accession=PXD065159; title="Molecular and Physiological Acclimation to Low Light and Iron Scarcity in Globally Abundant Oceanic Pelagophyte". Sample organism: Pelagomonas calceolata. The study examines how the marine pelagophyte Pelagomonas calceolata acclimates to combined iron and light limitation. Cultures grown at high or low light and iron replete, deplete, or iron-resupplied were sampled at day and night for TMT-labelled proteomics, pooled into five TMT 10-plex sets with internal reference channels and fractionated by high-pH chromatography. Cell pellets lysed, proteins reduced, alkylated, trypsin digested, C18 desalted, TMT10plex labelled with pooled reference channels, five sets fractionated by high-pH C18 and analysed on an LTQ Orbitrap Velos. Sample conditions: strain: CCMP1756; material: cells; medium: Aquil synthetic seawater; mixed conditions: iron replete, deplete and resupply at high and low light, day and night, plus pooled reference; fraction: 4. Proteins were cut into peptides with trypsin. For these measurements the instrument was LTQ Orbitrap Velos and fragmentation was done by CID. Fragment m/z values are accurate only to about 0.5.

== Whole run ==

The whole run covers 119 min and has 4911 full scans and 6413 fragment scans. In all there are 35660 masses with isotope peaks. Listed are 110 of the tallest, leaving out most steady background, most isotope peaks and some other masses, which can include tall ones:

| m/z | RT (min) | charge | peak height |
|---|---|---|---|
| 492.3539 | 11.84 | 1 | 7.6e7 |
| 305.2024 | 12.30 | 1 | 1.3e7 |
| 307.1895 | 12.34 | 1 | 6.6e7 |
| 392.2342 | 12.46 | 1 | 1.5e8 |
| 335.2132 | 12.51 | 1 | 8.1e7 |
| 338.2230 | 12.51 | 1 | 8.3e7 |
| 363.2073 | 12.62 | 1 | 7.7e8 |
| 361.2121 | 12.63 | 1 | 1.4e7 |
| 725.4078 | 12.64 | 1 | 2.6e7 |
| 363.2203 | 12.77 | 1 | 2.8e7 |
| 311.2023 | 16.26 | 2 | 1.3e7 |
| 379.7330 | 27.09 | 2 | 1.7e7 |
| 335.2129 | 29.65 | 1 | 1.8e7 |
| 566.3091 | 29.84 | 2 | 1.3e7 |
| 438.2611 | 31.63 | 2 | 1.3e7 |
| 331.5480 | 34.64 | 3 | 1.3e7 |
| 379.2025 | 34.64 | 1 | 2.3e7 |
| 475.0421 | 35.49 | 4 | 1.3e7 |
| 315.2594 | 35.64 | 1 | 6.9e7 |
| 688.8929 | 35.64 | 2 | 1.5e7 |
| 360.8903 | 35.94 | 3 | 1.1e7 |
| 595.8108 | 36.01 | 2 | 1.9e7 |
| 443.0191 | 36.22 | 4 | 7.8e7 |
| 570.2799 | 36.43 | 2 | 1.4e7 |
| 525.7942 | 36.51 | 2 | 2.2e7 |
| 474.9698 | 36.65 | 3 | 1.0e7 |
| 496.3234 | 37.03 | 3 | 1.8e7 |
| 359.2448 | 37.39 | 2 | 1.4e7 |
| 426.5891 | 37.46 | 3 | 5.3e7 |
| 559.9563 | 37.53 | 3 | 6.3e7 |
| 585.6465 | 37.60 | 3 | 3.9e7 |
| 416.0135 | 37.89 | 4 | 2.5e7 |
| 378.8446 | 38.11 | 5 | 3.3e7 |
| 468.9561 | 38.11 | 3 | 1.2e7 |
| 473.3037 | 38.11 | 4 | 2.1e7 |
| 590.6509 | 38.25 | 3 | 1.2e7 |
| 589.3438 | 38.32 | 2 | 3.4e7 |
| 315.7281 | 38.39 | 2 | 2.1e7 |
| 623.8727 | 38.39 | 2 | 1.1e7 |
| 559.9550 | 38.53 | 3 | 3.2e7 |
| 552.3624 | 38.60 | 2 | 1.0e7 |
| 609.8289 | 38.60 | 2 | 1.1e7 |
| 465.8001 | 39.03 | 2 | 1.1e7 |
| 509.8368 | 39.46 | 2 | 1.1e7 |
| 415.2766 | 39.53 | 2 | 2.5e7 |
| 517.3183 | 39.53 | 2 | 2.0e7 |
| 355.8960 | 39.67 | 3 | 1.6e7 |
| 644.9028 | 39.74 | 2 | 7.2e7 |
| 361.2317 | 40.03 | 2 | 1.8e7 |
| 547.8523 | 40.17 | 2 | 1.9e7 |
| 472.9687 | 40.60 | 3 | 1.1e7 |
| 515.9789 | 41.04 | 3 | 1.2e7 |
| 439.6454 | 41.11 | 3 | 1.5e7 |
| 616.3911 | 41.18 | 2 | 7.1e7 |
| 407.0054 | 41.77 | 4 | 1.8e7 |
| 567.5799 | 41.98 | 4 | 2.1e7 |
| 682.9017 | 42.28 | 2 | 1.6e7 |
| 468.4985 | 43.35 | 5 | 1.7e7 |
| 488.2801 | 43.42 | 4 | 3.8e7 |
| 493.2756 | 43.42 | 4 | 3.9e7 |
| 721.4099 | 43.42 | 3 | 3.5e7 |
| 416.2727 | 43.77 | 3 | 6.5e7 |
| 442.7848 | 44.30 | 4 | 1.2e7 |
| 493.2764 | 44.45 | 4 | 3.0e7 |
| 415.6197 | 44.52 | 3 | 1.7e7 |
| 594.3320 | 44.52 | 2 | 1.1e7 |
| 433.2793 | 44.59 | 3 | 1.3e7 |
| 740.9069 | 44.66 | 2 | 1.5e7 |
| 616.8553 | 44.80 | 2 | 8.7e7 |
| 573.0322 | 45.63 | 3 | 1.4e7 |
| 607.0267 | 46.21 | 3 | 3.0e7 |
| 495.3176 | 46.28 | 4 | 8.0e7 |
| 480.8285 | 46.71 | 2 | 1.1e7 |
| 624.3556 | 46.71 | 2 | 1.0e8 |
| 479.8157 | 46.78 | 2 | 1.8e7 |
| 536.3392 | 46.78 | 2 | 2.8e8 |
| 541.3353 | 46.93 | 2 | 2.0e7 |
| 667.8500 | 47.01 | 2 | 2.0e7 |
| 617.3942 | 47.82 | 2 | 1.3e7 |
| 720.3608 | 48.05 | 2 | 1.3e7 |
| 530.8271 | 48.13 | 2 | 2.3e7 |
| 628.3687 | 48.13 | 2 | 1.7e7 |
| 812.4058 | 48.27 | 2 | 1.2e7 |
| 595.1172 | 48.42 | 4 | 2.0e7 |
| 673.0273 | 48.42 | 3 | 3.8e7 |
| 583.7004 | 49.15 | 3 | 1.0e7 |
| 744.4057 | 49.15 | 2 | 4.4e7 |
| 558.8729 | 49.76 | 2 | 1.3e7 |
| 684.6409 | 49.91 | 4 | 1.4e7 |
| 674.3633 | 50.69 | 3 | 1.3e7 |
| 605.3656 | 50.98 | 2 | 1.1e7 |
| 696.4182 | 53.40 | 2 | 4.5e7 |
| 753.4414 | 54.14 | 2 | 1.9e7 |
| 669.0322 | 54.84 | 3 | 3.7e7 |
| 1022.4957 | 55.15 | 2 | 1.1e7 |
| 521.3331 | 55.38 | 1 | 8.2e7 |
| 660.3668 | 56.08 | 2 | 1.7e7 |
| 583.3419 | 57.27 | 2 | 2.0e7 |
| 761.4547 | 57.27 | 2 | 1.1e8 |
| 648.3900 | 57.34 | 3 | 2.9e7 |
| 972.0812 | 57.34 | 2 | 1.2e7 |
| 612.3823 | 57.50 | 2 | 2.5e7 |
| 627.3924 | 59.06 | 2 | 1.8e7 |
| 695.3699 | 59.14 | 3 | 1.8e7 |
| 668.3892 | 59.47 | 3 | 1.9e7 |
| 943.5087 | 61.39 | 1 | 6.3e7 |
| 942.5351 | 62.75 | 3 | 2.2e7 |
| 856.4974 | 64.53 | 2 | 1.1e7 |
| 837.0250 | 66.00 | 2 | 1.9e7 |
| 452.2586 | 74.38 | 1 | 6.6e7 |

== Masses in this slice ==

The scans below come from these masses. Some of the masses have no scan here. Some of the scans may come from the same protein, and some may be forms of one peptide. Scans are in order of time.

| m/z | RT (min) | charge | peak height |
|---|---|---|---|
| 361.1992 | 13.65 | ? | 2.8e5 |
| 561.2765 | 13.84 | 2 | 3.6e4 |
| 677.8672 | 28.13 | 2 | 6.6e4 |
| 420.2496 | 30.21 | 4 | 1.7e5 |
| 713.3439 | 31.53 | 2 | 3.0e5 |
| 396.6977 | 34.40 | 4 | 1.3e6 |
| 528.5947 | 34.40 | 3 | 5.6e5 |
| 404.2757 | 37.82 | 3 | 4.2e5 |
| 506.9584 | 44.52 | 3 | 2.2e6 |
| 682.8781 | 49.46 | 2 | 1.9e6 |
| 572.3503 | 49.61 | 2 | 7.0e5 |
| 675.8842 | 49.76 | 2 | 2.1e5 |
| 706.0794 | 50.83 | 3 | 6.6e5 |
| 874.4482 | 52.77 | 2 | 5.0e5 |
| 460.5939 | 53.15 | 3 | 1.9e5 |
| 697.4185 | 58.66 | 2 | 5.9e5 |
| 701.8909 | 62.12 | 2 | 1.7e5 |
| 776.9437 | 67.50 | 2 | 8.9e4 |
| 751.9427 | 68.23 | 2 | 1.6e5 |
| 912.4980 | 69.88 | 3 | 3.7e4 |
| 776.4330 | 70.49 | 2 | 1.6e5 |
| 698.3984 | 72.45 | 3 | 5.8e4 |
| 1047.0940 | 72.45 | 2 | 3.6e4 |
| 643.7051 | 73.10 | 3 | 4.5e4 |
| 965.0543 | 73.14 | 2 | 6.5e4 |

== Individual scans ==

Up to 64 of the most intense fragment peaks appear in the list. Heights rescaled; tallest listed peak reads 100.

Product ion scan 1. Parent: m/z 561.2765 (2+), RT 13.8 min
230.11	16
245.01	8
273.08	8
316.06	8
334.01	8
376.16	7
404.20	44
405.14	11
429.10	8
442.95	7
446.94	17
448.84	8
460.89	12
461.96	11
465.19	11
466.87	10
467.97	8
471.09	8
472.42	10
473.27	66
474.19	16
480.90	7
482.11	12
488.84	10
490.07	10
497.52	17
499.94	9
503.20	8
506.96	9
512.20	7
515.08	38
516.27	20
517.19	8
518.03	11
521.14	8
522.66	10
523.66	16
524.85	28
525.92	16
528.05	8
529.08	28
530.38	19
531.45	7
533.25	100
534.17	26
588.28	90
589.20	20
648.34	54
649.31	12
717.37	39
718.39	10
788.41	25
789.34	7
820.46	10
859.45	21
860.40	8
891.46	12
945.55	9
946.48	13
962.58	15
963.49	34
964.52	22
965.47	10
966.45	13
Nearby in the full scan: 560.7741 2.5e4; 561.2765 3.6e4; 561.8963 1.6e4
Identified fragments: y5 at 533.25, b4 at 588.28, b3 at 473.27, y6 at 648.34, y4 at 404.20, b5 at 717.37, y5 M+1 at 534.17, b6 at 788.41, b7 at 859.45, b4 M+1 at 589.20, b3 M+1 at 474.19, b8 at 946.48, y6 M+1 at 649.31, y4 M+1 at 405.14, y8 at 820.46, b5 M+1 at 718.39, b7 M+1 at 860.40, b6 M+1 at 789.34
Proposed peptide: [TMT6plex]-AGDDEAASR picked at isotope +1
Certainty: secure, 99%
From: Uncharacterized protein (PECAL_6P00950, A0A8J2T192)

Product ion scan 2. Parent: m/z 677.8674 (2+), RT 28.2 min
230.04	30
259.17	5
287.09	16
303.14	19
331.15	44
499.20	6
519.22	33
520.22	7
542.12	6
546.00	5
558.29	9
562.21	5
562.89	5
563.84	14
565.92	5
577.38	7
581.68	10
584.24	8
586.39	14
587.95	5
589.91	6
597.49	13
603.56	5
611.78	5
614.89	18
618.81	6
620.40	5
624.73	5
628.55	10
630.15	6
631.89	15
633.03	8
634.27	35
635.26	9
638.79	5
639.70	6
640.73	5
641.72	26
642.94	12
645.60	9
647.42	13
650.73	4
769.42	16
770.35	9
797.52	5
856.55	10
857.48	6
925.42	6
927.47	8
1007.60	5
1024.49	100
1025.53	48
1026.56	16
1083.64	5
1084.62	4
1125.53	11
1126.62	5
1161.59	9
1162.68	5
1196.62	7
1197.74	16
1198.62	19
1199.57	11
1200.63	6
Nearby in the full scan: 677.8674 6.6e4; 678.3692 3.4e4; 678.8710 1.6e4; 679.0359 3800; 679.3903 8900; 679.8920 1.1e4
Identified fragments: y10 at 1024.49, y10 M+1 at 1025.53, b1 at 331.15, a1 at 303.14, y7 at 769.42, b4 at 586.39, y8 at 856.55, y7 M+1 at 770.35, y5 at 558.29, y9 at 927.47, y8 M+1 at 857.48, b3 at 499.20, b7 at 925.42, y10-NH3 at 1007.60, b6 at 797.52, b9 at 1083.64
Proposed peptide: [TMT6plex]-TPASPNQTGPR
Certainty: secure, 99%
From: Uncharacterized protein (PECAL_6P00950, A0A8J2T192)

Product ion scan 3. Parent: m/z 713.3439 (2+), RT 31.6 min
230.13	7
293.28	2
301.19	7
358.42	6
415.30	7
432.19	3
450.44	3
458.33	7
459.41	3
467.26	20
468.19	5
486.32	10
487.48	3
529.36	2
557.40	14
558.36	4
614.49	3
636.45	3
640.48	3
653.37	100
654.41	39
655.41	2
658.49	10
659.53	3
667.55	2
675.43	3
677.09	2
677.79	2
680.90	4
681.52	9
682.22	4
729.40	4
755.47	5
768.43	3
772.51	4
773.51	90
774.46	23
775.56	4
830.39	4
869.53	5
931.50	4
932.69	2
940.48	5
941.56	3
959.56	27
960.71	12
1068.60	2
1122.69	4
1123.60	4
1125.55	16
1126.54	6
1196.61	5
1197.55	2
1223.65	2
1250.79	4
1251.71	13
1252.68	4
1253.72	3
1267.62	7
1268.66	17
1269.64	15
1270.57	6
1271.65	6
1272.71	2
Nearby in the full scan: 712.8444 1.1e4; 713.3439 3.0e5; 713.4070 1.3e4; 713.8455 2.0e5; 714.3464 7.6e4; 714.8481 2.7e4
Identified fragments: y5 at 653.37, b7 at 773.51, y5 M+1 at 654.41, b9 at 959.56, b7 M+1 at 774.46, y3 at 467.26, y11 at 1125.55, b5 at 557.40, b11 at 1251.71, b9 M+1 at 960.71, b6 at 658.49, b4 at 486.32, b3 at 415.30, b1 at 301.19, a4 at 458.33, y11 M+1 at 1126.54, b2 at 358.42, y8 at 940.48, y3 M+1 at 468.19, b7-H2O at 755.47, y7 at 869.53, b11 M+1 at 1252.68, b10 at 1122.69, b5 M+1 at 558.36, b8 at 830.39, a9 at 931.50, y6 at 768.43, b4 M+1 at 487.48, b6 M+1 at 659.53, b6-H2O at 640.48, a5 at 529.36, y10 at 1068.60, a11 at 1223.65
Proposed peptide: [TMT6plex]-AGGAATDGEYER
Certainty: secure, 99%
From: ENTH domain-containing protein (PECAL_5P10570, A0A8J2X5P4)

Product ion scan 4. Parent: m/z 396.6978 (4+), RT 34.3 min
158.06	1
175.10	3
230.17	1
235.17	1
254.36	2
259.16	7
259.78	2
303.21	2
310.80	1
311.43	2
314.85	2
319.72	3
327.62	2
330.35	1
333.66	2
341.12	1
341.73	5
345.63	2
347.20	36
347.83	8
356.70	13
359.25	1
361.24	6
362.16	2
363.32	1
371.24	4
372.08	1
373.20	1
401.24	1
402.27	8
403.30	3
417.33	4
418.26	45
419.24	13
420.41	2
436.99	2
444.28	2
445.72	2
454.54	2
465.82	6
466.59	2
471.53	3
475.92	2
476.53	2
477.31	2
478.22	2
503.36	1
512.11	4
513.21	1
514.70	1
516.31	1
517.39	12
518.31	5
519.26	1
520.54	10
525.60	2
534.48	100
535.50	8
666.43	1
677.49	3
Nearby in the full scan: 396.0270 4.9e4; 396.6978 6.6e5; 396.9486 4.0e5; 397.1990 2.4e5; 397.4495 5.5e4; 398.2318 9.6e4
Identified fragments: b7(2+) at 534.48, y3 at 418.26, b7(3+) at 356.70, y3 M+1 at 419.24, y4 at 517.39, b2 at 402.27, y2 at 361.24, b6(2+) at 465.82, y4 M+1 at 518.31, b5(2+) at 417.33, y1 at 175.10, b2 M+1 at 403.30, y5(2+) at 327.62, y7(2+) at 454.54, y2 M+1 at 362.16
Proposed peptide: [TMT6plex]-GDC[Carbamidomethyl]DRPHVGWR
Certainty: secure, 99%
From: LNR domain-containing protein (PECAL_5P07830, A0A8J2SX39)

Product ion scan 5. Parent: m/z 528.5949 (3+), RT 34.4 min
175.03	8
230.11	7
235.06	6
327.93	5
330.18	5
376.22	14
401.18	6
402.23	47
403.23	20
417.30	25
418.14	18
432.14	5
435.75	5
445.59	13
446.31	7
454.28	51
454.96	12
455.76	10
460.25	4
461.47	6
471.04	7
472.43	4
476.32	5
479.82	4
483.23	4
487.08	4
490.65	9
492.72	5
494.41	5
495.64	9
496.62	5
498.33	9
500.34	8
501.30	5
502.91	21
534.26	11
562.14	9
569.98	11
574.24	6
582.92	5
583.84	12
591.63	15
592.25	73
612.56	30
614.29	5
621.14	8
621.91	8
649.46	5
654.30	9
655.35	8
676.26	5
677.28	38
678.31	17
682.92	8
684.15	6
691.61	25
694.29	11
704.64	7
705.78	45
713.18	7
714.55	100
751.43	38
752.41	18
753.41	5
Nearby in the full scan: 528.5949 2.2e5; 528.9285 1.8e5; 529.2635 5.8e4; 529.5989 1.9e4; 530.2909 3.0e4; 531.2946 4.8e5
Same neutral mass as scan 4, in a different charge state and at about the same time. Recurring here: scan 4's b2, b5(2+), y1 and y7(2+).
Identified fragments: y9(2+) at 592.25, y7(2+) at 454.28, b2 at 402.23, b10(2+) at 705.78, y6 at 751.43, b4 at 677.28, b9(2+) at 612.56, b5(2+) at 417.30, y8-H2O(2+) at 502.91, y6 M+1 at 752.41, b4 M+1 at 678.31, y6(2+) at 376.22, b8(2+) at 583.84, b7(2+) or a3 at 534.26, b3 at 562.14, y5 at 654.30, y1 at 175.03
Proposed peptide: [TMT6plex]-GDC[Carbamidomethyl]DRPHVGWR
Certainty: secure, 99%
From: LNR domain-containing protein (PECAL_5P07830, A0A8J2SX39)

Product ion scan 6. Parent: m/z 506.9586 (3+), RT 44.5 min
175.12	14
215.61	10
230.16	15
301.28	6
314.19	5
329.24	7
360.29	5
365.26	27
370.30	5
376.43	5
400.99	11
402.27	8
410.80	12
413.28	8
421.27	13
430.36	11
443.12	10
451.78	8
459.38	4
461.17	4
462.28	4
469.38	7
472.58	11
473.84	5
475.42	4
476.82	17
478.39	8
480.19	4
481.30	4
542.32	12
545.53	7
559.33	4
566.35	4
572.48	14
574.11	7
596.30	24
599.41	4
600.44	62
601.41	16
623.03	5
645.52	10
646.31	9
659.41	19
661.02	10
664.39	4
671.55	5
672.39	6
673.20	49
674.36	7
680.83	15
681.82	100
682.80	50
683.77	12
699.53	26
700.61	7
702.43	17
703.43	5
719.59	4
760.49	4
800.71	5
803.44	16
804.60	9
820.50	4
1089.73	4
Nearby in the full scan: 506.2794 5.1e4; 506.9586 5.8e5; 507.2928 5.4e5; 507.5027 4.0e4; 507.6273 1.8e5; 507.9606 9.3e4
Identified fragments: b4 at 600.44, b10(2+) at 673.20, b5 at 699.53, y10(2+) at 596.30, y5-NH3 at 702.43, b4 M+1 at 601.41, y6-NH3 at 803.44, y1 at 175.12, a4 at 572.48, y6(2+) at 410.80, y4-NH3 at 542.32, y3 or b2 at 430.36, b6(2+) at 400.99, y3(2+) or b2(2+) at 215.61, y6-NH3 M+1 at 804.60, b5 M+1 at 700.61, b1 at 329.24, b3-H2O at 469.38, a1 at 301.28, y5(2+) at 360.29, y5-NH3 M+1 at 703.43, b6 at 800.71, a3 at 459.38, y4 at 559.33, y6 at 820.50
Proposed peptide: [TMT6plex]-VTGLVTC[Carbamidomethyl]EVRR
Certainty: secure, 99%
From: LNR domain-containing protein (PECAL_5P07830, A0A8J2SX39)

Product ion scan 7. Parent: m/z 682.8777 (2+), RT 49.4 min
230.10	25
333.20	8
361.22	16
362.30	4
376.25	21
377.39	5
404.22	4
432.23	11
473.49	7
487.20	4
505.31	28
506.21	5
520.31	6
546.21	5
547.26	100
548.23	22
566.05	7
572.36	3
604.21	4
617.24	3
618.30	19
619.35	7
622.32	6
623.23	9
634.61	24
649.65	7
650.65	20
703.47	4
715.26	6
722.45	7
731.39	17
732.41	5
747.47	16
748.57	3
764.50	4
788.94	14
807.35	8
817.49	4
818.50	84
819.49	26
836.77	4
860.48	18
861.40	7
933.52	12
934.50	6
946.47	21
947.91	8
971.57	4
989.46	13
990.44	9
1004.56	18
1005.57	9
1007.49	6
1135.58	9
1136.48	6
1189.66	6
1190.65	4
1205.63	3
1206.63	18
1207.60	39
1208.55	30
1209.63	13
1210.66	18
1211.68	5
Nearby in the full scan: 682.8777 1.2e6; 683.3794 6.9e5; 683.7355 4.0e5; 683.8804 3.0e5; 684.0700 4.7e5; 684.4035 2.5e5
Identified fragments: b3 at 547.26, y5 at 818.50, y2 at 505.31, y5 M+1 at 819.49, b3 M+1 at 548.23, y1 at 376.25, b4 at 618.30, b6 at 860.48, y7 at 1004.56, b5 at 731.39, y4 at 747.47, b1 at 361.22, b7 at 989.46, y6 at 933.52, b2 at 432.23, b7 M+1 at 990.44, y7 M+1 at 1005.57, a1 at 333.20, b6 M+1 at 861.40, b4 M+1 at 619.35, y6 M+1 at 934.50, y1 M+1 at 377.39, y2 M+1 at 506.21, b5 M+1 at 732.41, b1 M+1 at 362.30, a2 at 404.22, a5 at 703.47, b7-H2O at 971.57, y4 M+1 at 748.57, y3-NH3 at 617.24
Proposed peptide: [TMT6plex]-MADALEEK[TMT6plex]
Certainty: secure, 99%
From: Uncharacterized protein (PCAL00307_LOCUS18100, A0A7S4EBS7)

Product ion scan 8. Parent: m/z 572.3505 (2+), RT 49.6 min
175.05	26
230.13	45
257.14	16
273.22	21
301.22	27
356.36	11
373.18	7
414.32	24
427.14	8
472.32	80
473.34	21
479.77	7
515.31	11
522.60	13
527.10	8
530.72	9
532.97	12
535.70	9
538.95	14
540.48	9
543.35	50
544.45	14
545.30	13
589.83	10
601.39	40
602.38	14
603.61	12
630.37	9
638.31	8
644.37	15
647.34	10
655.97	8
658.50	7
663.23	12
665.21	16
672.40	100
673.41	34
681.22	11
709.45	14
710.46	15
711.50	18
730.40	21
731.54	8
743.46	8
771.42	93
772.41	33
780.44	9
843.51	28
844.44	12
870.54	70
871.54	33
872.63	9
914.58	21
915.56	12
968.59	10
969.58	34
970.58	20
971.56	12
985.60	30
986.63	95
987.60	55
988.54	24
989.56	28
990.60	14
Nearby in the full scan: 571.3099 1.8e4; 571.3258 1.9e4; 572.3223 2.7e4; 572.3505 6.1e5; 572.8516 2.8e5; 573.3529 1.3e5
Identified fragments: b4 at 672.40, b5 at 771.42, y4 at 472.32, b6 at 870.54, b3 at 543.35, y5 at 601.39, b4 M+1 at 673.41, b7 at 969.58, b6 M+1 at 871.54, b5 M+1 at 772.41, y7 at 843.51, b1 at 301.22, y1 at 175.05, b2 at 414.32, y4 M+1 at 473.34, y6 at 730.40, a1 at 273.22, b7 M+1 at 970.58, y2-NH3 at 257.14, a4 at 644.37, y5 M+1 at 602.38, b3 M+1 at 544.45, y7 M+1 at 844.44, a3 at 515.31, a5 at 743.46, y6 M+1 at 731.54, y3 at 373.18
Proposed peptide: [TMT6plex]-ALEEVVVR
Certainty: secure, 99%
From: lipoyl(octanoyl) transferase (PECAL_1P34780, A0A8J2SI24)

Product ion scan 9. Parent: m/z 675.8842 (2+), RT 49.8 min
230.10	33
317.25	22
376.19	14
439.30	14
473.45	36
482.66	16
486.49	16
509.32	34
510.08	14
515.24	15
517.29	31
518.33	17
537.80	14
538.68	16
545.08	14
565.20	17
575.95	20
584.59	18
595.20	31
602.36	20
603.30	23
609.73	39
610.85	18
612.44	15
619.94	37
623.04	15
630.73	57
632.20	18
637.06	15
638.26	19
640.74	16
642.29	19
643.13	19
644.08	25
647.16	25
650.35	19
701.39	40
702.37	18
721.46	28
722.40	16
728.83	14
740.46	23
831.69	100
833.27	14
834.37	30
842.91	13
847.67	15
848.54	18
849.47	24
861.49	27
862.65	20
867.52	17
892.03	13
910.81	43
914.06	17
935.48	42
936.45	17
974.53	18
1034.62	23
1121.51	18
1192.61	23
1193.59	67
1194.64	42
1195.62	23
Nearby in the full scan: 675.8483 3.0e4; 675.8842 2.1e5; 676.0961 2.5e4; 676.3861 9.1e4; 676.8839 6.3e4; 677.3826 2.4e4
Identified fragments: y8 at 935.48, b5 at 701.39, b3 at 517.29, y7 at 834.37, y6 at 721.46, b6 at 861.49, y9 at 1034.62, b1 at 317.25, a4 at 602.36, y5 at 650.35, b5 M+1 at 702.37, b7 at 974.53, y8 M+1 at 936.45, y6 M+1 at 722.40, b4-H2O at 612.44
Proposed peptide: [TMT6plex]-SVTIAC[Carbamidomethyl]ITTR
Certainty: secure, 99%
From: CCR4-Not complex component Not1 C-terminal domain-containing protein (PECAL_2P19540, A0A8J2SAF8)

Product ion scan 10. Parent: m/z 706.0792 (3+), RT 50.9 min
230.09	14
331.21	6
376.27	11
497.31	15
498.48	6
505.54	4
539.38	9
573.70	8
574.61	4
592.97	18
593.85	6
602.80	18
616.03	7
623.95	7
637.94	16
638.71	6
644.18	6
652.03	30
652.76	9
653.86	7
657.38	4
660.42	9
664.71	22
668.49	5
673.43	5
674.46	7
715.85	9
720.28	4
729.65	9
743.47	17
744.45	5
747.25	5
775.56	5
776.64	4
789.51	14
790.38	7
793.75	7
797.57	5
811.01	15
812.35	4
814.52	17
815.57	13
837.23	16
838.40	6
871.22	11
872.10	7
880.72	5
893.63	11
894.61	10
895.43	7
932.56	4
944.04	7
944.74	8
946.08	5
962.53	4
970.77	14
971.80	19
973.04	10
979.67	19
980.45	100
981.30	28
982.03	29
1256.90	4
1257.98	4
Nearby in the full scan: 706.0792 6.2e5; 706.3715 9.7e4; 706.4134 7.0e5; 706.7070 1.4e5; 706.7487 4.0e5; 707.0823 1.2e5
Identified fragments: b8(2+) at 652.03, y8(2+) at 664.71, b7(2+) at 602.80, y5 at 814.52, y4 at 743.47, y11(2+) at 837.23, b5 or b11(2+) at 789.51, y1 at 376.27, b12(2+) at 871.22, y12(2+) at 893.63, y2 at 539.38, b10(2+) at 715.85, b4 at 660.42, y10(2+) at 793.75, b1 at 331.21, y4 M+1 at 744.45, y5-NH3 at 797.57, y3-H2O at 668.49
Proposed peptide: [TMT6plex]-TISEEK[TMT6plex]GVAGFYK[TMT6plex]
Certainty: secure, 99%
From: ADP,ATP carrier protein (PECAL_5P21690, A0A8J2SW78)

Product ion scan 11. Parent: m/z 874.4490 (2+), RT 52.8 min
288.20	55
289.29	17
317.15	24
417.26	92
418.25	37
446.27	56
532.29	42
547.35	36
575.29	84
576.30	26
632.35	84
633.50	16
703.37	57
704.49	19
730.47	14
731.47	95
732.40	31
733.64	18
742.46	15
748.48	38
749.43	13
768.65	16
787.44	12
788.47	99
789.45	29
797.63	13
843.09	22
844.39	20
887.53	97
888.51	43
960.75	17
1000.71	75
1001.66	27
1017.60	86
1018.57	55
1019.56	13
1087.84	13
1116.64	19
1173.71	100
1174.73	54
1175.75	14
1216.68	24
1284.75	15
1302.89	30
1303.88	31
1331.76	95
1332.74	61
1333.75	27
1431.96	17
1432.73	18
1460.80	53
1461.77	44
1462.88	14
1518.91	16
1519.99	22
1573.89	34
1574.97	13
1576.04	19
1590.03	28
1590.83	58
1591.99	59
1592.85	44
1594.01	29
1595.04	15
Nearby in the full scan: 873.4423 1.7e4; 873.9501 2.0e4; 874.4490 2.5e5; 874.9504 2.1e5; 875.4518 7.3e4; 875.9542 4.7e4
Identified fragments: y11 at 1173.71, b6 at 788.47, b7 at 887.53, b11 at 1331.76, b5 at 731.47, y3 at 417.26, y9 at 1017.60, b3 at 575.29, b4 at 632.35, b8 at 1000.71, b11 M+1 at 1332.74, b2 at 446.27, y2 at 288.20, y9 M+1 at 1018.57, y11 M+1 at 1174.73, b12 at 1460.80, b12 M+1 at 1461.77, b7 M+1 at 888.51, y4 at 532.29, y6 at 748.48, a3 at 547.35, b13 at 1573.89, b5 M+1 at 732.40, y12 at 1302.89, b6 M+1 at 789.45, b8 M+1 at 1001.66, b3 M+1 at 576.30, b10 at 1216.68, b1 at 317.15, y7-NH3 at 844.39, y10 at 1116.64, a12 at 1432.73, y8 at 960.75, y13 at 1431.96, b4 M+1 at 633.50, y12-H2O at 1284.75, y6-H2O at 730.47, b13 M+1 at 1574.97, y6 M+1 at 749.43
Proposed peptide: [TMT6plex]-SEEGVGVLSEDELR
Certainty: secure, 99%
From: Uncharacterized protein (PCAL00307_LOCUS428, A0A7S3ZJB4)

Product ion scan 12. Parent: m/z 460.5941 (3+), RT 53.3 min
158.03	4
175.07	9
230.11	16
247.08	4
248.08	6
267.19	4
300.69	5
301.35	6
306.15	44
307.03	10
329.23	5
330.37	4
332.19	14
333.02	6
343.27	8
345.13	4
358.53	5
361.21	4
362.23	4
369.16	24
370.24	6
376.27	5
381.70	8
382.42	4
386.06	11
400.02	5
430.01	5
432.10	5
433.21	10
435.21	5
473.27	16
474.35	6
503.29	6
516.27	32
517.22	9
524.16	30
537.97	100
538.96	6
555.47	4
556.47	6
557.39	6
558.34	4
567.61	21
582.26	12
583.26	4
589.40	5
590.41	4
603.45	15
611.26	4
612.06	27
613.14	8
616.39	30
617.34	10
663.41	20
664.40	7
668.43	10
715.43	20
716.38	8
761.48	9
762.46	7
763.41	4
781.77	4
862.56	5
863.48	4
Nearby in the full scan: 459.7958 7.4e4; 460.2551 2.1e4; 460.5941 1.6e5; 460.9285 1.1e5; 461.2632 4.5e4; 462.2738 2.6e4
Identified fragments: b7(2+) at 537.97, y2 at 306.15, b6(2+) at 473.27, b8(2+) at 603.45, y4 at 582.26, y1 at 175.07, b1 or b4(2+) at 343.27, y3 at 435.21, y4 M+1 at 583.26
Proposed peptide: [TMT6plex]-LREGLFEMR
Certainty: probable, 85%
From: peptidylprolyl isomerase (PECAL_2P26580, A0A8J2WV36)

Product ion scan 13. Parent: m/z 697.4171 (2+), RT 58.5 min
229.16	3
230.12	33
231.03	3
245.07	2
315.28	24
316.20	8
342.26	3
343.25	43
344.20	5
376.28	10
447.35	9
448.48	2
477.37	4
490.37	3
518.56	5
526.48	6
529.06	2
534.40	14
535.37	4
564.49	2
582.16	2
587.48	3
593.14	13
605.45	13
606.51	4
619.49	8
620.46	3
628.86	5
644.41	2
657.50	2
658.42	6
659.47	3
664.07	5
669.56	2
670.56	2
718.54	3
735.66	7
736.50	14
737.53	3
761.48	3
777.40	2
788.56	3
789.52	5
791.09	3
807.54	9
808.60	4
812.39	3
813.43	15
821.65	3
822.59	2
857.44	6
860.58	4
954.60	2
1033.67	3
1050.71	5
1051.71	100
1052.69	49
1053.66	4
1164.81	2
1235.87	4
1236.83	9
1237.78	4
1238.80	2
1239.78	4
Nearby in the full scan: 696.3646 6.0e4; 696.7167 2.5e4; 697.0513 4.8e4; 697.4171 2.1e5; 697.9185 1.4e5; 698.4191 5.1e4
Identified fragments: y8 at 1051.71, y8 M+1 at 1052.69, b1 at 343.25, a1 at 315.28, y3 at 534.40, y5 at 736.50, y4 at 605.45, y1 at 376.28, y6 at 807.54, b4 at 658.42, y8(2+) at 526.48, y2 at 477.37, y4 M+1 at 606.51, y6 M+1 at 808.60, y3 M+1 at 535.37, b6 at 860.58, b4 M+1 at 659.47, y8-H2O at 1033.67, y5-H2O at 718.54, y5 M+1 at 737.53, a5 at 761.48, y7 at 954.60
Proposed peptide: [TMT6plex]-IPFAMAGTK[TMT6plex]
Certainty: secure, 99%
From: acetyl-CoA C-acyltransferase (PCAL00307_LOCUS14195, A0A7S3ZZ14)

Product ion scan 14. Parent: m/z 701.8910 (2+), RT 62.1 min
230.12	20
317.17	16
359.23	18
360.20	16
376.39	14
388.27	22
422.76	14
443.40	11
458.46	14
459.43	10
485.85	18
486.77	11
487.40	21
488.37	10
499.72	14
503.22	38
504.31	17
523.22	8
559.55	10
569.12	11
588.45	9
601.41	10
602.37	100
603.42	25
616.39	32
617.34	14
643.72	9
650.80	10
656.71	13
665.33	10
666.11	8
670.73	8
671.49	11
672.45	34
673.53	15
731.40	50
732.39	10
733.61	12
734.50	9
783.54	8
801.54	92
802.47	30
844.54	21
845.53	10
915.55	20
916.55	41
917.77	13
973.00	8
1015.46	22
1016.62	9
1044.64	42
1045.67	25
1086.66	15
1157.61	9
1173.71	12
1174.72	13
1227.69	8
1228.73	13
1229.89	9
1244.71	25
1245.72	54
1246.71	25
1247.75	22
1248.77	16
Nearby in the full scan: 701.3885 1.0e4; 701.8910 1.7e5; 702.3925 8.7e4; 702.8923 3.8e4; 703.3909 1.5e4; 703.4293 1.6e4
Identified fragments: b4 at 602.37, y7 at 801.54, b5 at 731.40, b8 at 1044.64, y8 at 916.55, y6 at 672.45, y7 M+1 at 802.47, b8 M+1 at 1045.67, b4 M+1 at 603.42, b2 at 388.27, y9 at 1015.46, b6 at 844.54, b3 at 487.40, b7 at 915.55, y3 at 359.23, b1 at 317.17, y6 M+1 at 673.53, y10 at 1086.66, b10 at 1228.73, b5 M+1 at 732.39, y4 at 488.37, b6 M+1 at 845.53, b10 M+1 at 1229.89, b9 at 1157.61, y9 M+1 at 1016.62
Proposed peptide: [TMT6plex]-SAVDELAELAR
Certainty: secure, 99%
From: Vesicle-fusing ATPase (PECAL_2P22620, A0A8J2SL94)

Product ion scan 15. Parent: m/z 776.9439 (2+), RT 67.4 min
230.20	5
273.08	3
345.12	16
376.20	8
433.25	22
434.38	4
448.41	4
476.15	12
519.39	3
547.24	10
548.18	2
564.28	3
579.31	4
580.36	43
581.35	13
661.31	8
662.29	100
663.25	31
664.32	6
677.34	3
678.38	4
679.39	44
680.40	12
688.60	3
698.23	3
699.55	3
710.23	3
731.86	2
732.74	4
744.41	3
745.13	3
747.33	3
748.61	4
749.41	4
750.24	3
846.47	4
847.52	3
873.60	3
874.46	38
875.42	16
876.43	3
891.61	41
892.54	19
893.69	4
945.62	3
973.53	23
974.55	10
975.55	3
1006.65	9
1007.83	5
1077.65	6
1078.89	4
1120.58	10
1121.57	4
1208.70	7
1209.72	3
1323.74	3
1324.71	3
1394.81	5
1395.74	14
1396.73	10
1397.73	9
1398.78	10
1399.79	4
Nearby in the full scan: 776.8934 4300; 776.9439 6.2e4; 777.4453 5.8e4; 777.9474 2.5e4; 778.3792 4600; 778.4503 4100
Identified fragments: b4 at 662.29, y4 at 679.39, y3 at 580.36, y6 at 891.61, b6 at 874.46, b4 M+1 at 663.25, b7 at 973.53, y2 at 433.25, y6 M+1 at 892.54, b6 M+1 at 875.42, b1 at 345.12, y3 M+1 at 581.35, b2 at 476.15, y4 M+1 at 680.40, b7 M+1 at 974.55, b3 at 547.24, b8 at 1120.58, y7 at 1006.65, y1 at 376.20, y9 at 1208.70, y8 at 1077.65, y7 M+1 at 1007.83, b8 M+1 at 1121.57, y2 M+1 at 434.38, a6 at 846.47, y9 M+1 at 1209.72, a5 at 747.33, a3 at 519.39, y6-H2O at 873.60, b3 M+1 at 548.18
Proposed peptide: [TMT6plex]-DMADLVVFGK[TMT6plex]
Certainty: secure, 99%
From: Polymer-forming cytoskeletal protein (PCAL00307_LOCUS8805, A0A7S3ZTD0)

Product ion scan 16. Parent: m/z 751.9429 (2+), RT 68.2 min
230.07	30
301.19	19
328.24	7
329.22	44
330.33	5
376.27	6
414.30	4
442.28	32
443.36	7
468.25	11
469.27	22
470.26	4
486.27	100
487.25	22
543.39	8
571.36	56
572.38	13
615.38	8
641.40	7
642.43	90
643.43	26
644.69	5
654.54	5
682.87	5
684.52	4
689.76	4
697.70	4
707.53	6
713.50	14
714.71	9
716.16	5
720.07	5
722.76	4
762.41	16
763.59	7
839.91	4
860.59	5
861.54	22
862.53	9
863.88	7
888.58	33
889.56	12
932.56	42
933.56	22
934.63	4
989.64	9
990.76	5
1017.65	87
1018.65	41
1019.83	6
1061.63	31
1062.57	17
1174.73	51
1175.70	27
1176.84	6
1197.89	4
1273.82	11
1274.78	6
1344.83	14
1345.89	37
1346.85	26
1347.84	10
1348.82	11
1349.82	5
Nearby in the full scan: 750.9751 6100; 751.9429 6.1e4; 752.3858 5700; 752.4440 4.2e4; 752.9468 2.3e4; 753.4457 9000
Identified fragments: y4 at 486.27, b4 at 642.43, b7 at 1017.65, b3 at 571.36, y10 at 1174.73, b1 at 329.22, y8 at 932.56, b7 M+1 at 1018.65, b6 at 888.58, b2 at 442.28, y9 at 1061.63, y10 M+1 at 1175.70, b4 M+1 at 643.43, y4 M+1 at 487.25, y7 at 861.54, y4-NH3 at 469.27, y8 M+1 at 933.56, a1 at 301.19, y9 M+1 at 1062.57, y6 at 762.41, a5 at 713.50, b3 M+1 at 572.38, b6 M+1 at 889.56, y4-H2O at 468.25, a7 at 989.64, y7 M+1 at 862.53, y5 at 615.38, a3 at 543.39, y6 M+1 at 763.59, b2 M+1 at 443.36, a6 at 860.59, a2 at 414.30, y4-NH3 M+1 at 470.26
Proposed peptide: [TMT6plex]-VLEAVFEPTLR
Certainty: secure, 99%
From: Importin N-terminal domain-containing protein (PECAL_5P21900, A0A8J2X2G4)

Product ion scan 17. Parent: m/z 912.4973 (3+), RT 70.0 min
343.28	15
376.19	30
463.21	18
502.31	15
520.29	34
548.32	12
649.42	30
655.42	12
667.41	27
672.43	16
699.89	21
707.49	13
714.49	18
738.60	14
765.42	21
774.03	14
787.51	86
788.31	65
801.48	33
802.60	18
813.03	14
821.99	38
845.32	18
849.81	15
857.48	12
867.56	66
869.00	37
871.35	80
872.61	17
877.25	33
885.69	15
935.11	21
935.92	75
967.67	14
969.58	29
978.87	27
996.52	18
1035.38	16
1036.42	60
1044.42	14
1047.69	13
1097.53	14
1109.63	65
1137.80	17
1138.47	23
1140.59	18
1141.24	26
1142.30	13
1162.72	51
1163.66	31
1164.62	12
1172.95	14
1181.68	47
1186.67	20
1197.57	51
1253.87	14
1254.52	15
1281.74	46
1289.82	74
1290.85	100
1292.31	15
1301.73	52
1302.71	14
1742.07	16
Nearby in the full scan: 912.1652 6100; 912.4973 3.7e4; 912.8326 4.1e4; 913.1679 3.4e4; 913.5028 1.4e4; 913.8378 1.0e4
Identified fragments: y10(2+) at 787.51, y6 at 867.56, y17(2+) at 1197.57, b8 at 1162.72, b11(2+) at 877.25, b5 at 801.48, b8 M+1 at 1163.66, y4 at 649.42, y1 at 376.19, b13-H2O(2+) at 969.58, b13(2+) at 978.87, b12(2+) at 935.11, y11(2+) at 845.32, b5 M+1 at 802.60, y16(2+) at 1140.59, a6 at 872.61, b4 at 672.43, b1 at 343.28, y15(2+) at 1097.53, b14(2+) at 1044.42, b7 at 1047.69, y3 at 548.32, b9(2+) at 655.42
Proposed peptide: [TMT6plex]-LLSEEVFDFSK[TMT6plex]DSMTTAK[TMT6plex]
Certainty: secure, 99%
From: Importin N-terminal domain-containing protein (PECAL_5P21900, A0A8J2X2G4)

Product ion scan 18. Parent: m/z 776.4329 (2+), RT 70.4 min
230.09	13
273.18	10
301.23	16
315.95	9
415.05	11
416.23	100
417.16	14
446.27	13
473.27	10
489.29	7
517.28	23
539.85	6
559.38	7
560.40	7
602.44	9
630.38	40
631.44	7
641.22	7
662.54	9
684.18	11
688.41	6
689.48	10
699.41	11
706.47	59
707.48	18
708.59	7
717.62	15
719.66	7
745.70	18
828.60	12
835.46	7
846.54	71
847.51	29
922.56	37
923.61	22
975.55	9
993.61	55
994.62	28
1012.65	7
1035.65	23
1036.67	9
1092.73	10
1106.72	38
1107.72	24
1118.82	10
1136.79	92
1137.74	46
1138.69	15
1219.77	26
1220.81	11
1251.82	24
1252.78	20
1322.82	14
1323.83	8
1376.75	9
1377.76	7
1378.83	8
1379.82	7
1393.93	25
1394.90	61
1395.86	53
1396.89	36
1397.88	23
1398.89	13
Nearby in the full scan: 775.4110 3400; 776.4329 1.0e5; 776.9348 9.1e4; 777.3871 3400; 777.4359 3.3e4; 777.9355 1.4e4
Identified fragments: b2 at 416.23, y10 at 1136.79, b6 at 846.54, y6 at 706.47, b7 at 993.61, y10 M+1 at 1137.74, b4 at 630.38, b8 at 1106.72, y8 at 922.56, b6 M+1 at 847.51, b7 M+1 at 994.62, b9 at 1219.77, b8 M+1 at 1107.72, y11 at 1251.82, y9 at 1035.65, b3 at 517.28, y8 M+1 at 923.61, y11 M+1 at 1252.78, y6 M+1 at 707.48, b1 at 301.23, b5 at 717.62, b2 M+1 at 417.16, y4 at 446.27, b6-H2O at 828.60, b5-H2O at 699.41, b9 M+1 at 1220.81, a5 or y6-NH3 at 689.48, a1 at 273.18, y9 M+1 at 1036.67, a4 at 602.44, b7-H2O at 975.55, y5 at 559.38, a3 at 489.29, y7 at 835.46, b4 M+1 at 631.44, y6-H2O at 688.41
Proposed peptide: [TMT6plex]-ADTLSEFILTGR
Certainty: secure, 99%
From: Structural maintenance of chromosomes protein 5 (PECAL_4P07740, A0A8J2SM90)

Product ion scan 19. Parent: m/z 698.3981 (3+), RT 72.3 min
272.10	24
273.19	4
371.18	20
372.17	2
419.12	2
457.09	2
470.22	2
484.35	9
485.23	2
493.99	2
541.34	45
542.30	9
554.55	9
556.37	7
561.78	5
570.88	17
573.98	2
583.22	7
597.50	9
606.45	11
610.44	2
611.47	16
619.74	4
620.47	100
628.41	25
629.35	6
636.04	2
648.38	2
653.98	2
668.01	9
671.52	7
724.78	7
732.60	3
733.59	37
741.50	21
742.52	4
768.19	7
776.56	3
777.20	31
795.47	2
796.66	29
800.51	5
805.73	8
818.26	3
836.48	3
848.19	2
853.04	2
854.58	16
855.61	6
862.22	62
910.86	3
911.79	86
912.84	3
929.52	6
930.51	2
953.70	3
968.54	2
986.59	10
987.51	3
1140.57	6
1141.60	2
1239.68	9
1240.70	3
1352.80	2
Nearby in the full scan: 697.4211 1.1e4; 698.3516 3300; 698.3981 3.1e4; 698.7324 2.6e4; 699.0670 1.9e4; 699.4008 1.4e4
Identified fragments: b10(2+) at 620.47, b16(2+) at 911.79, b15(2+) at 862.22, y5 at 541.34, b12(2+) at 733.59, b13(2+) at 777.20, b14-H2O(2+) at 796.66, y6 at 628.41, y2 at 272.10, y7 at 741.50, y3 at 371.18, b9(2+) at 570.88, y8 at 854.58, b10-H2O(2+) or y6-NH3 at 611.47, b7 at 986.59, y5 M+1 at 542.30, y4 at 484.35, b10 at 1239.68, y11(2+) at 554.55, b11-H2O(2+) at 668.01, b4 at 671.52, b3 at 556.37, b6 at 929.52, y6 M+1 at 629.35, b9 at 1140.57, y8 M+1 at 855.61, b9-H2O(2+) at 561.78, b5 at 800.51, y7 M+1 at 742.52, b10 M+1 at 1240.70, y8-H2O at 836.48, b7 M+1 at 987.51, y9 at 953.70, y6-H2O at 610.44, b11 at 1352.80, b7-H2O at 968.54, b15-H2O(2+) at 853.04, b9 M+1 at 1141.60, b6 M+1 at 930.51, y3 M+1 at 372.17, y4 M+1 at 485.23
Proposed peptide: [TMT6plex]-NLVDEEGPGVLLSGLVPR
Certainty: secure, 99%
From: ADP,ATP carrier protein (PECAL_5P21690, A0A8J2SW78)

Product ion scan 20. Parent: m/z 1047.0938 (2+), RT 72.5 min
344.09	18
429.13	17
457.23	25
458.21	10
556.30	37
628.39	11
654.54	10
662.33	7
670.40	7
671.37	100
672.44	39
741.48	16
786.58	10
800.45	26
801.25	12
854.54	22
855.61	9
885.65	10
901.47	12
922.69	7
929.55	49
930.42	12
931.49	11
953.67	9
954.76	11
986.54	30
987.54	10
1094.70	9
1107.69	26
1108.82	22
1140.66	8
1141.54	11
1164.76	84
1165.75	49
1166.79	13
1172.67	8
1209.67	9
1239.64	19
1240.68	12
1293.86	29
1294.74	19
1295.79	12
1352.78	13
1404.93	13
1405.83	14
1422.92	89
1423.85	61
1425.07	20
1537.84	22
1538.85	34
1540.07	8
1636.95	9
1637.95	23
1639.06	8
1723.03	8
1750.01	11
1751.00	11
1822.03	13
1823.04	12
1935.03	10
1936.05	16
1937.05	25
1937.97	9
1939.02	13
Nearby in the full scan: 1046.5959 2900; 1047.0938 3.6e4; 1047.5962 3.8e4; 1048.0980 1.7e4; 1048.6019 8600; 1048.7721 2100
Same neutral mass as scan 19, at another charge and at about the same time. Recurring here: that scan's b7, b9, b10, b11, y6, y7, y8 and y9.
Identified fragments: b4 at 671.37, y14 at 1422.92, y12 at 1164.76, y14 M+1 at 1423.85, b6 at 929.55, y12 M+1 at 1165.75, b4 M+1 at 672.44, b3 at 556.30, b7 at 986.54, y13 at 1293.86, b5 at 800.45, y11 at 1107.69, b2 at 457.23, y11 M+1 at 1108.82, y15 at 1537.84, y8 at 854.54, b10 at 1239.64, y13 M+1 at 1294.74, b1 at 344.09, y7 at 741.48, y14-NH3 at 1405.83, b16 at 1822.03, b11 at 1352.78, b5 M+1 at 801.25, b10 M+1 at 1240.68, b16 M+1 at 1823.04, a6 at 901.47, b6 M+1 at 930.42, y17 at 1750.01, y6 at 628.39, y17 M+1 at 1751.00, b7 M+1 at 987.54, b2 M+1 at 458.21, y9 at 953.67, y16 at 1636.95, y8 M+1 at 855.61, b9 at 1140.66, b15 at 1723.03
Proposed peptide: [TMT6plex]-NLVDEEGPGVLLSGLVPR
Certainty: secure, 99%
From: ADP,ATP carrier protein (PECAL_5P21690, A0A8J2SW78)

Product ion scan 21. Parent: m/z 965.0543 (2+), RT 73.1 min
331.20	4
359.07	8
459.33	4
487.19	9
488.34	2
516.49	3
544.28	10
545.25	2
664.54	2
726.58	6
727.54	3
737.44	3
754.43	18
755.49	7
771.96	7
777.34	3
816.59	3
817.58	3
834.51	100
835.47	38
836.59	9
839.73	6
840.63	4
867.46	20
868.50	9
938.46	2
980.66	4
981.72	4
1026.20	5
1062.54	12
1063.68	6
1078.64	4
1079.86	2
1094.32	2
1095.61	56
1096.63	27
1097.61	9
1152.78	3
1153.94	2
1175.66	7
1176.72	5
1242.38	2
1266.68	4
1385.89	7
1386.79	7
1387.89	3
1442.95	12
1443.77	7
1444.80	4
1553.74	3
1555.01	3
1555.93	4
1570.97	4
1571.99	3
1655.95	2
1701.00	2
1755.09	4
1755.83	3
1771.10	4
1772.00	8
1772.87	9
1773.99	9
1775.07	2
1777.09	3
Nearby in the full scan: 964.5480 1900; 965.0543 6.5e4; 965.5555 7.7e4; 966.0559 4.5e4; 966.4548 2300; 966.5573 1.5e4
Identified fragments: y7 at 834.51, b8 at 1095.61, y7 M+1 at 835.47, b8 M+1 at 1096.63, b6 at 867.46, b5 at 754.43, y9 at 1062.54, y13 at 1442.95, b3 at 544.28, b2 at 487.19, b6 M+1 at 868.50, b1 at 359.07, b5 M+1 at 755.49, y10 at 1175.66, y12 at 1385.89, y13 M+1 at 1443.77, y12 M+1 at 1386.79, y9 M+1 at 1063.68, y10 M+1 at 1176.72, a2 at 459.33, b7 at 980.66, b14 at 1755.09, b8-NH3 at 1078.64, a1 at 331.20, y14 at 1570.97, y14 M+1 at 1571.99, b9 at 1152.78, b5-NH3 at 737.44, b2 M+1 at 488.34, b13 at 1655.95, b3 M+1 at 545.25, b9 M+1 at 1153.94
Proposed peptide: [TMT6plex]-EQGPLLLDGLNYLVR
Certainty: secure, 99%
From: Importin N-terminal domain-containing protein (PECAL_5P21900, A0A8J2X2G4)

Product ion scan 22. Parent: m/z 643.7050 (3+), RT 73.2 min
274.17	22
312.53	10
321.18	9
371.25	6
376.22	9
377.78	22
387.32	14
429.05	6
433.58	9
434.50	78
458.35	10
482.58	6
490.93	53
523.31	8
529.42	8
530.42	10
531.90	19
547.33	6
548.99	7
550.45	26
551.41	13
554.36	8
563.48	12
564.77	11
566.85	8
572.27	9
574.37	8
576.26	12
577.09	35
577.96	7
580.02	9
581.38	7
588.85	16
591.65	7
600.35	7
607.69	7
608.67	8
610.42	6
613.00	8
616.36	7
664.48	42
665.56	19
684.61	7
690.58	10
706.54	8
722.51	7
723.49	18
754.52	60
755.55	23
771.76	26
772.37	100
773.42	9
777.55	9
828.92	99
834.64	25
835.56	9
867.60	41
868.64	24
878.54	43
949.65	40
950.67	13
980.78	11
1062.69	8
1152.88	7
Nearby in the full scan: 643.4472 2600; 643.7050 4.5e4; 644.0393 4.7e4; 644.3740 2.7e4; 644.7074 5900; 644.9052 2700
Same neutral mass as scan 21, in a different charge state and at about the same time. The peaks in common include scan 21's b5, b6, b7, b9, y7 and y9.
Identified fragments: b12(2+) at 772.37, b13(2+) at 828.92, b6(2+) at 434.50, b5 at 754.52, b7(2+) at 490.93, y5 at 664.48, b6 at 867.60, y8 at 949.65, b9(2+) at 577.09, y4 at 550.45, y7 at 834.64, b6 M+1 at 868.64, b5 M+1 at 755.55, y2 at 274.17, y9(2+) at 531.90, y5 M+1 at 665.56, y3 at 387.32, y8 M+1 at 950.67, y4 M+1 at 551.41, b7 at 980.78, b11(2+) at 690.58, y7 M+1 at 835.56, y6 at 777.55, y9 at 1062.69, b9 at 1152.88, y12-H2O(2+) at 684.61
Proposed peptide: [TMT6plex]-EQGPLLLDGLNYLVR
Certainty: secure, 99%
From: Importin N-terminal domain-containing protein (PECAL_5P21900, A0A8J2X2G4)

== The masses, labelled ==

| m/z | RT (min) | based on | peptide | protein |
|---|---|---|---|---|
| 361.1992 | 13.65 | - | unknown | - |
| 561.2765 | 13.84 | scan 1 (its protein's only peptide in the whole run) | [TMT6plex]-AGDDEAASR picked at isotope +1 | Uncharacterized protein (A0A8J2T192) (rests on one peptide) |
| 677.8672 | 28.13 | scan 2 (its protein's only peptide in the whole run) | [TMT6plex]-TPASPNQTGPR | Uncharacterized protein (A0A8J2T192) (rests on one peptide) |
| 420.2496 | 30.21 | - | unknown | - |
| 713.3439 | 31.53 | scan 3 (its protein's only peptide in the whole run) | [TMT6plex]-AGGAATDGEYER | ENTH domain-containing protein (A0A8J2X5P4) (rests on one peptide) |
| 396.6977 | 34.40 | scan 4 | [TMT6plex]-GDC[Carbamidomethyl]DRPHVGWR | LNR domain-containing protein (A0A8J2SX39) |
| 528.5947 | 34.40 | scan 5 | [TMT6plex]-GDC[Carbamidomethyl]DRPHVGWR | LNR domain-containing protein (A0A8J2SX39) |
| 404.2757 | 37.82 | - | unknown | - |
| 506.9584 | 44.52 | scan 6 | [TMT6plex]-VTGLVTC[Carbamidomethyl]EVRR | LNR domain-containing protein (A0A8J2SX39) |
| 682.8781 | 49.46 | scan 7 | [TMT6plex]-MADALEEK[TMT6plex] | Uncharacterized protein (A0A7S4EBS7) |
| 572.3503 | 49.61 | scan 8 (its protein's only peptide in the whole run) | [TMT6plex]-ALEEVVVR | lipoyl(octanoyl) transferase (A0A8J2SI24) (rests on one peptide) |
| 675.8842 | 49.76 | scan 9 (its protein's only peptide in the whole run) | [TMT6plex]-SVTIAC[Carbamidomethyl]ITTR | CCR4-Not complex component Not1 C-terminal domain-containing protein (A0A8J2SAF8) (rests on one peptide) |
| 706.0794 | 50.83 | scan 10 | [TMT6plex]-TISEEK[TMT6plex]GVAGFYK[TMT6plex] | ADP,ATP carrier protein (A0A8J2SW78) |
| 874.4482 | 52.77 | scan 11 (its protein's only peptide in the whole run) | [TMT6plex]-SEEGVGVLSEDELR | Uncharacterized protein (A0A7S3ZJB4) (rests on one peptide) |
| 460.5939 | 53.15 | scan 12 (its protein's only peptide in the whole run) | [TMT6plex]-LREGLFEMR | peptidylprolyl isomerase (A0A8J2WV36) (rests on one peptide) |
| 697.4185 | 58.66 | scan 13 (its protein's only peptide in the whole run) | [TMT6plex]-IPFAMAGTK[TMT6plex] | acetyl-CoA C-acyltransferase (A0A7S3ZZ14) (rests on one peptide) |
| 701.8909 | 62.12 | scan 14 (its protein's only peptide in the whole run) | [TMT6plex]-SAVDELAELAR | Vesicle-fusing ATPase (A0A8J2SL94) (rests on one peptide) |
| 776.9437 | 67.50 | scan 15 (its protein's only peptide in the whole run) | [TMT6plex]-DMADLVVFGK[TMT6plex] | Polymer-forming cytoskeletal protein (A0A7S3ZTD0) (rests on one peptide) |
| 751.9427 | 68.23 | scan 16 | [TMT6plex]-VLEAVFEPTLR | Importin N-terminal domain-containing protein (A0A8J2X2G4) |
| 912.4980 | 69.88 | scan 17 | [TMT6plex]-LLSEEVFDFSK[TMT6plex]DSMTTAK[TMT6plex] | Importin N-terminal domain-containing protein (A0A8J2X2G4) |
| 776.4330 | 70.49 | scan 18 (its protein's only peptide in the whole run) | [TMT6plex]-ADTLSEFILTGR | Structural maintenance of chromosomes protein 5 (A0A8J2SM90) (rests on one peptide) |
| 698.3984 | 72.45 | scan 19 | [TMT6plex]-NLVDEEGPGVLLSGLVPR | ADP,ATP carrier protein (A0A8J2SW78) |
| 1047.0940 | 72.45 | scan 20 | [TMT6plex]-NLVDEEGPGVLLSGLVPR | ADP,ATP carrier protein (A0A8J2SW78) |
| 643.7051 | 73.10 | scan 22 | [TMT6plex]-EQGPLLLDGLNYLVR | Importin N-terminal domain-containing protein (A0A8J2X2G4) |
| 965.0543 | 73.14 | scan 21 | [TMT6plex]-EQGPLLLDGLNYLVR | Importin N-terminal domain-containing protein (A0A8J2X2G4) |

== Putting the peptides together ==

- Scans 1 and 2: 2 peptides of Uncharacterized protein (PECAL_6P00950, A0A8J2T192). These scans cover residues 608-616 and 644-654 of its 767 residues.
- Scans 4, 5 and 6: 2 peptides of LNR domain-containing protein (PECAL_5P07830, A0A8J2SX39). These scans cover residues 366-376 and 1011-1021 of its 1125 residues.
- Scans 10, 19 and 20: 2 peptides of ADP,ATP carrier protein (PECAL_5P21690, A0A8J2SW78). These scans cover residues 179-191 and 269-286 of its 313 residues.
- Scans 16, 17, 21 and 22: 3 peptides of Importin N-terminal domain-containing protein (PECAL_5P21900, A0A8J2X2G4). These scans cover residues 169-186, 340-354 and 856-866 of its 1109 residues.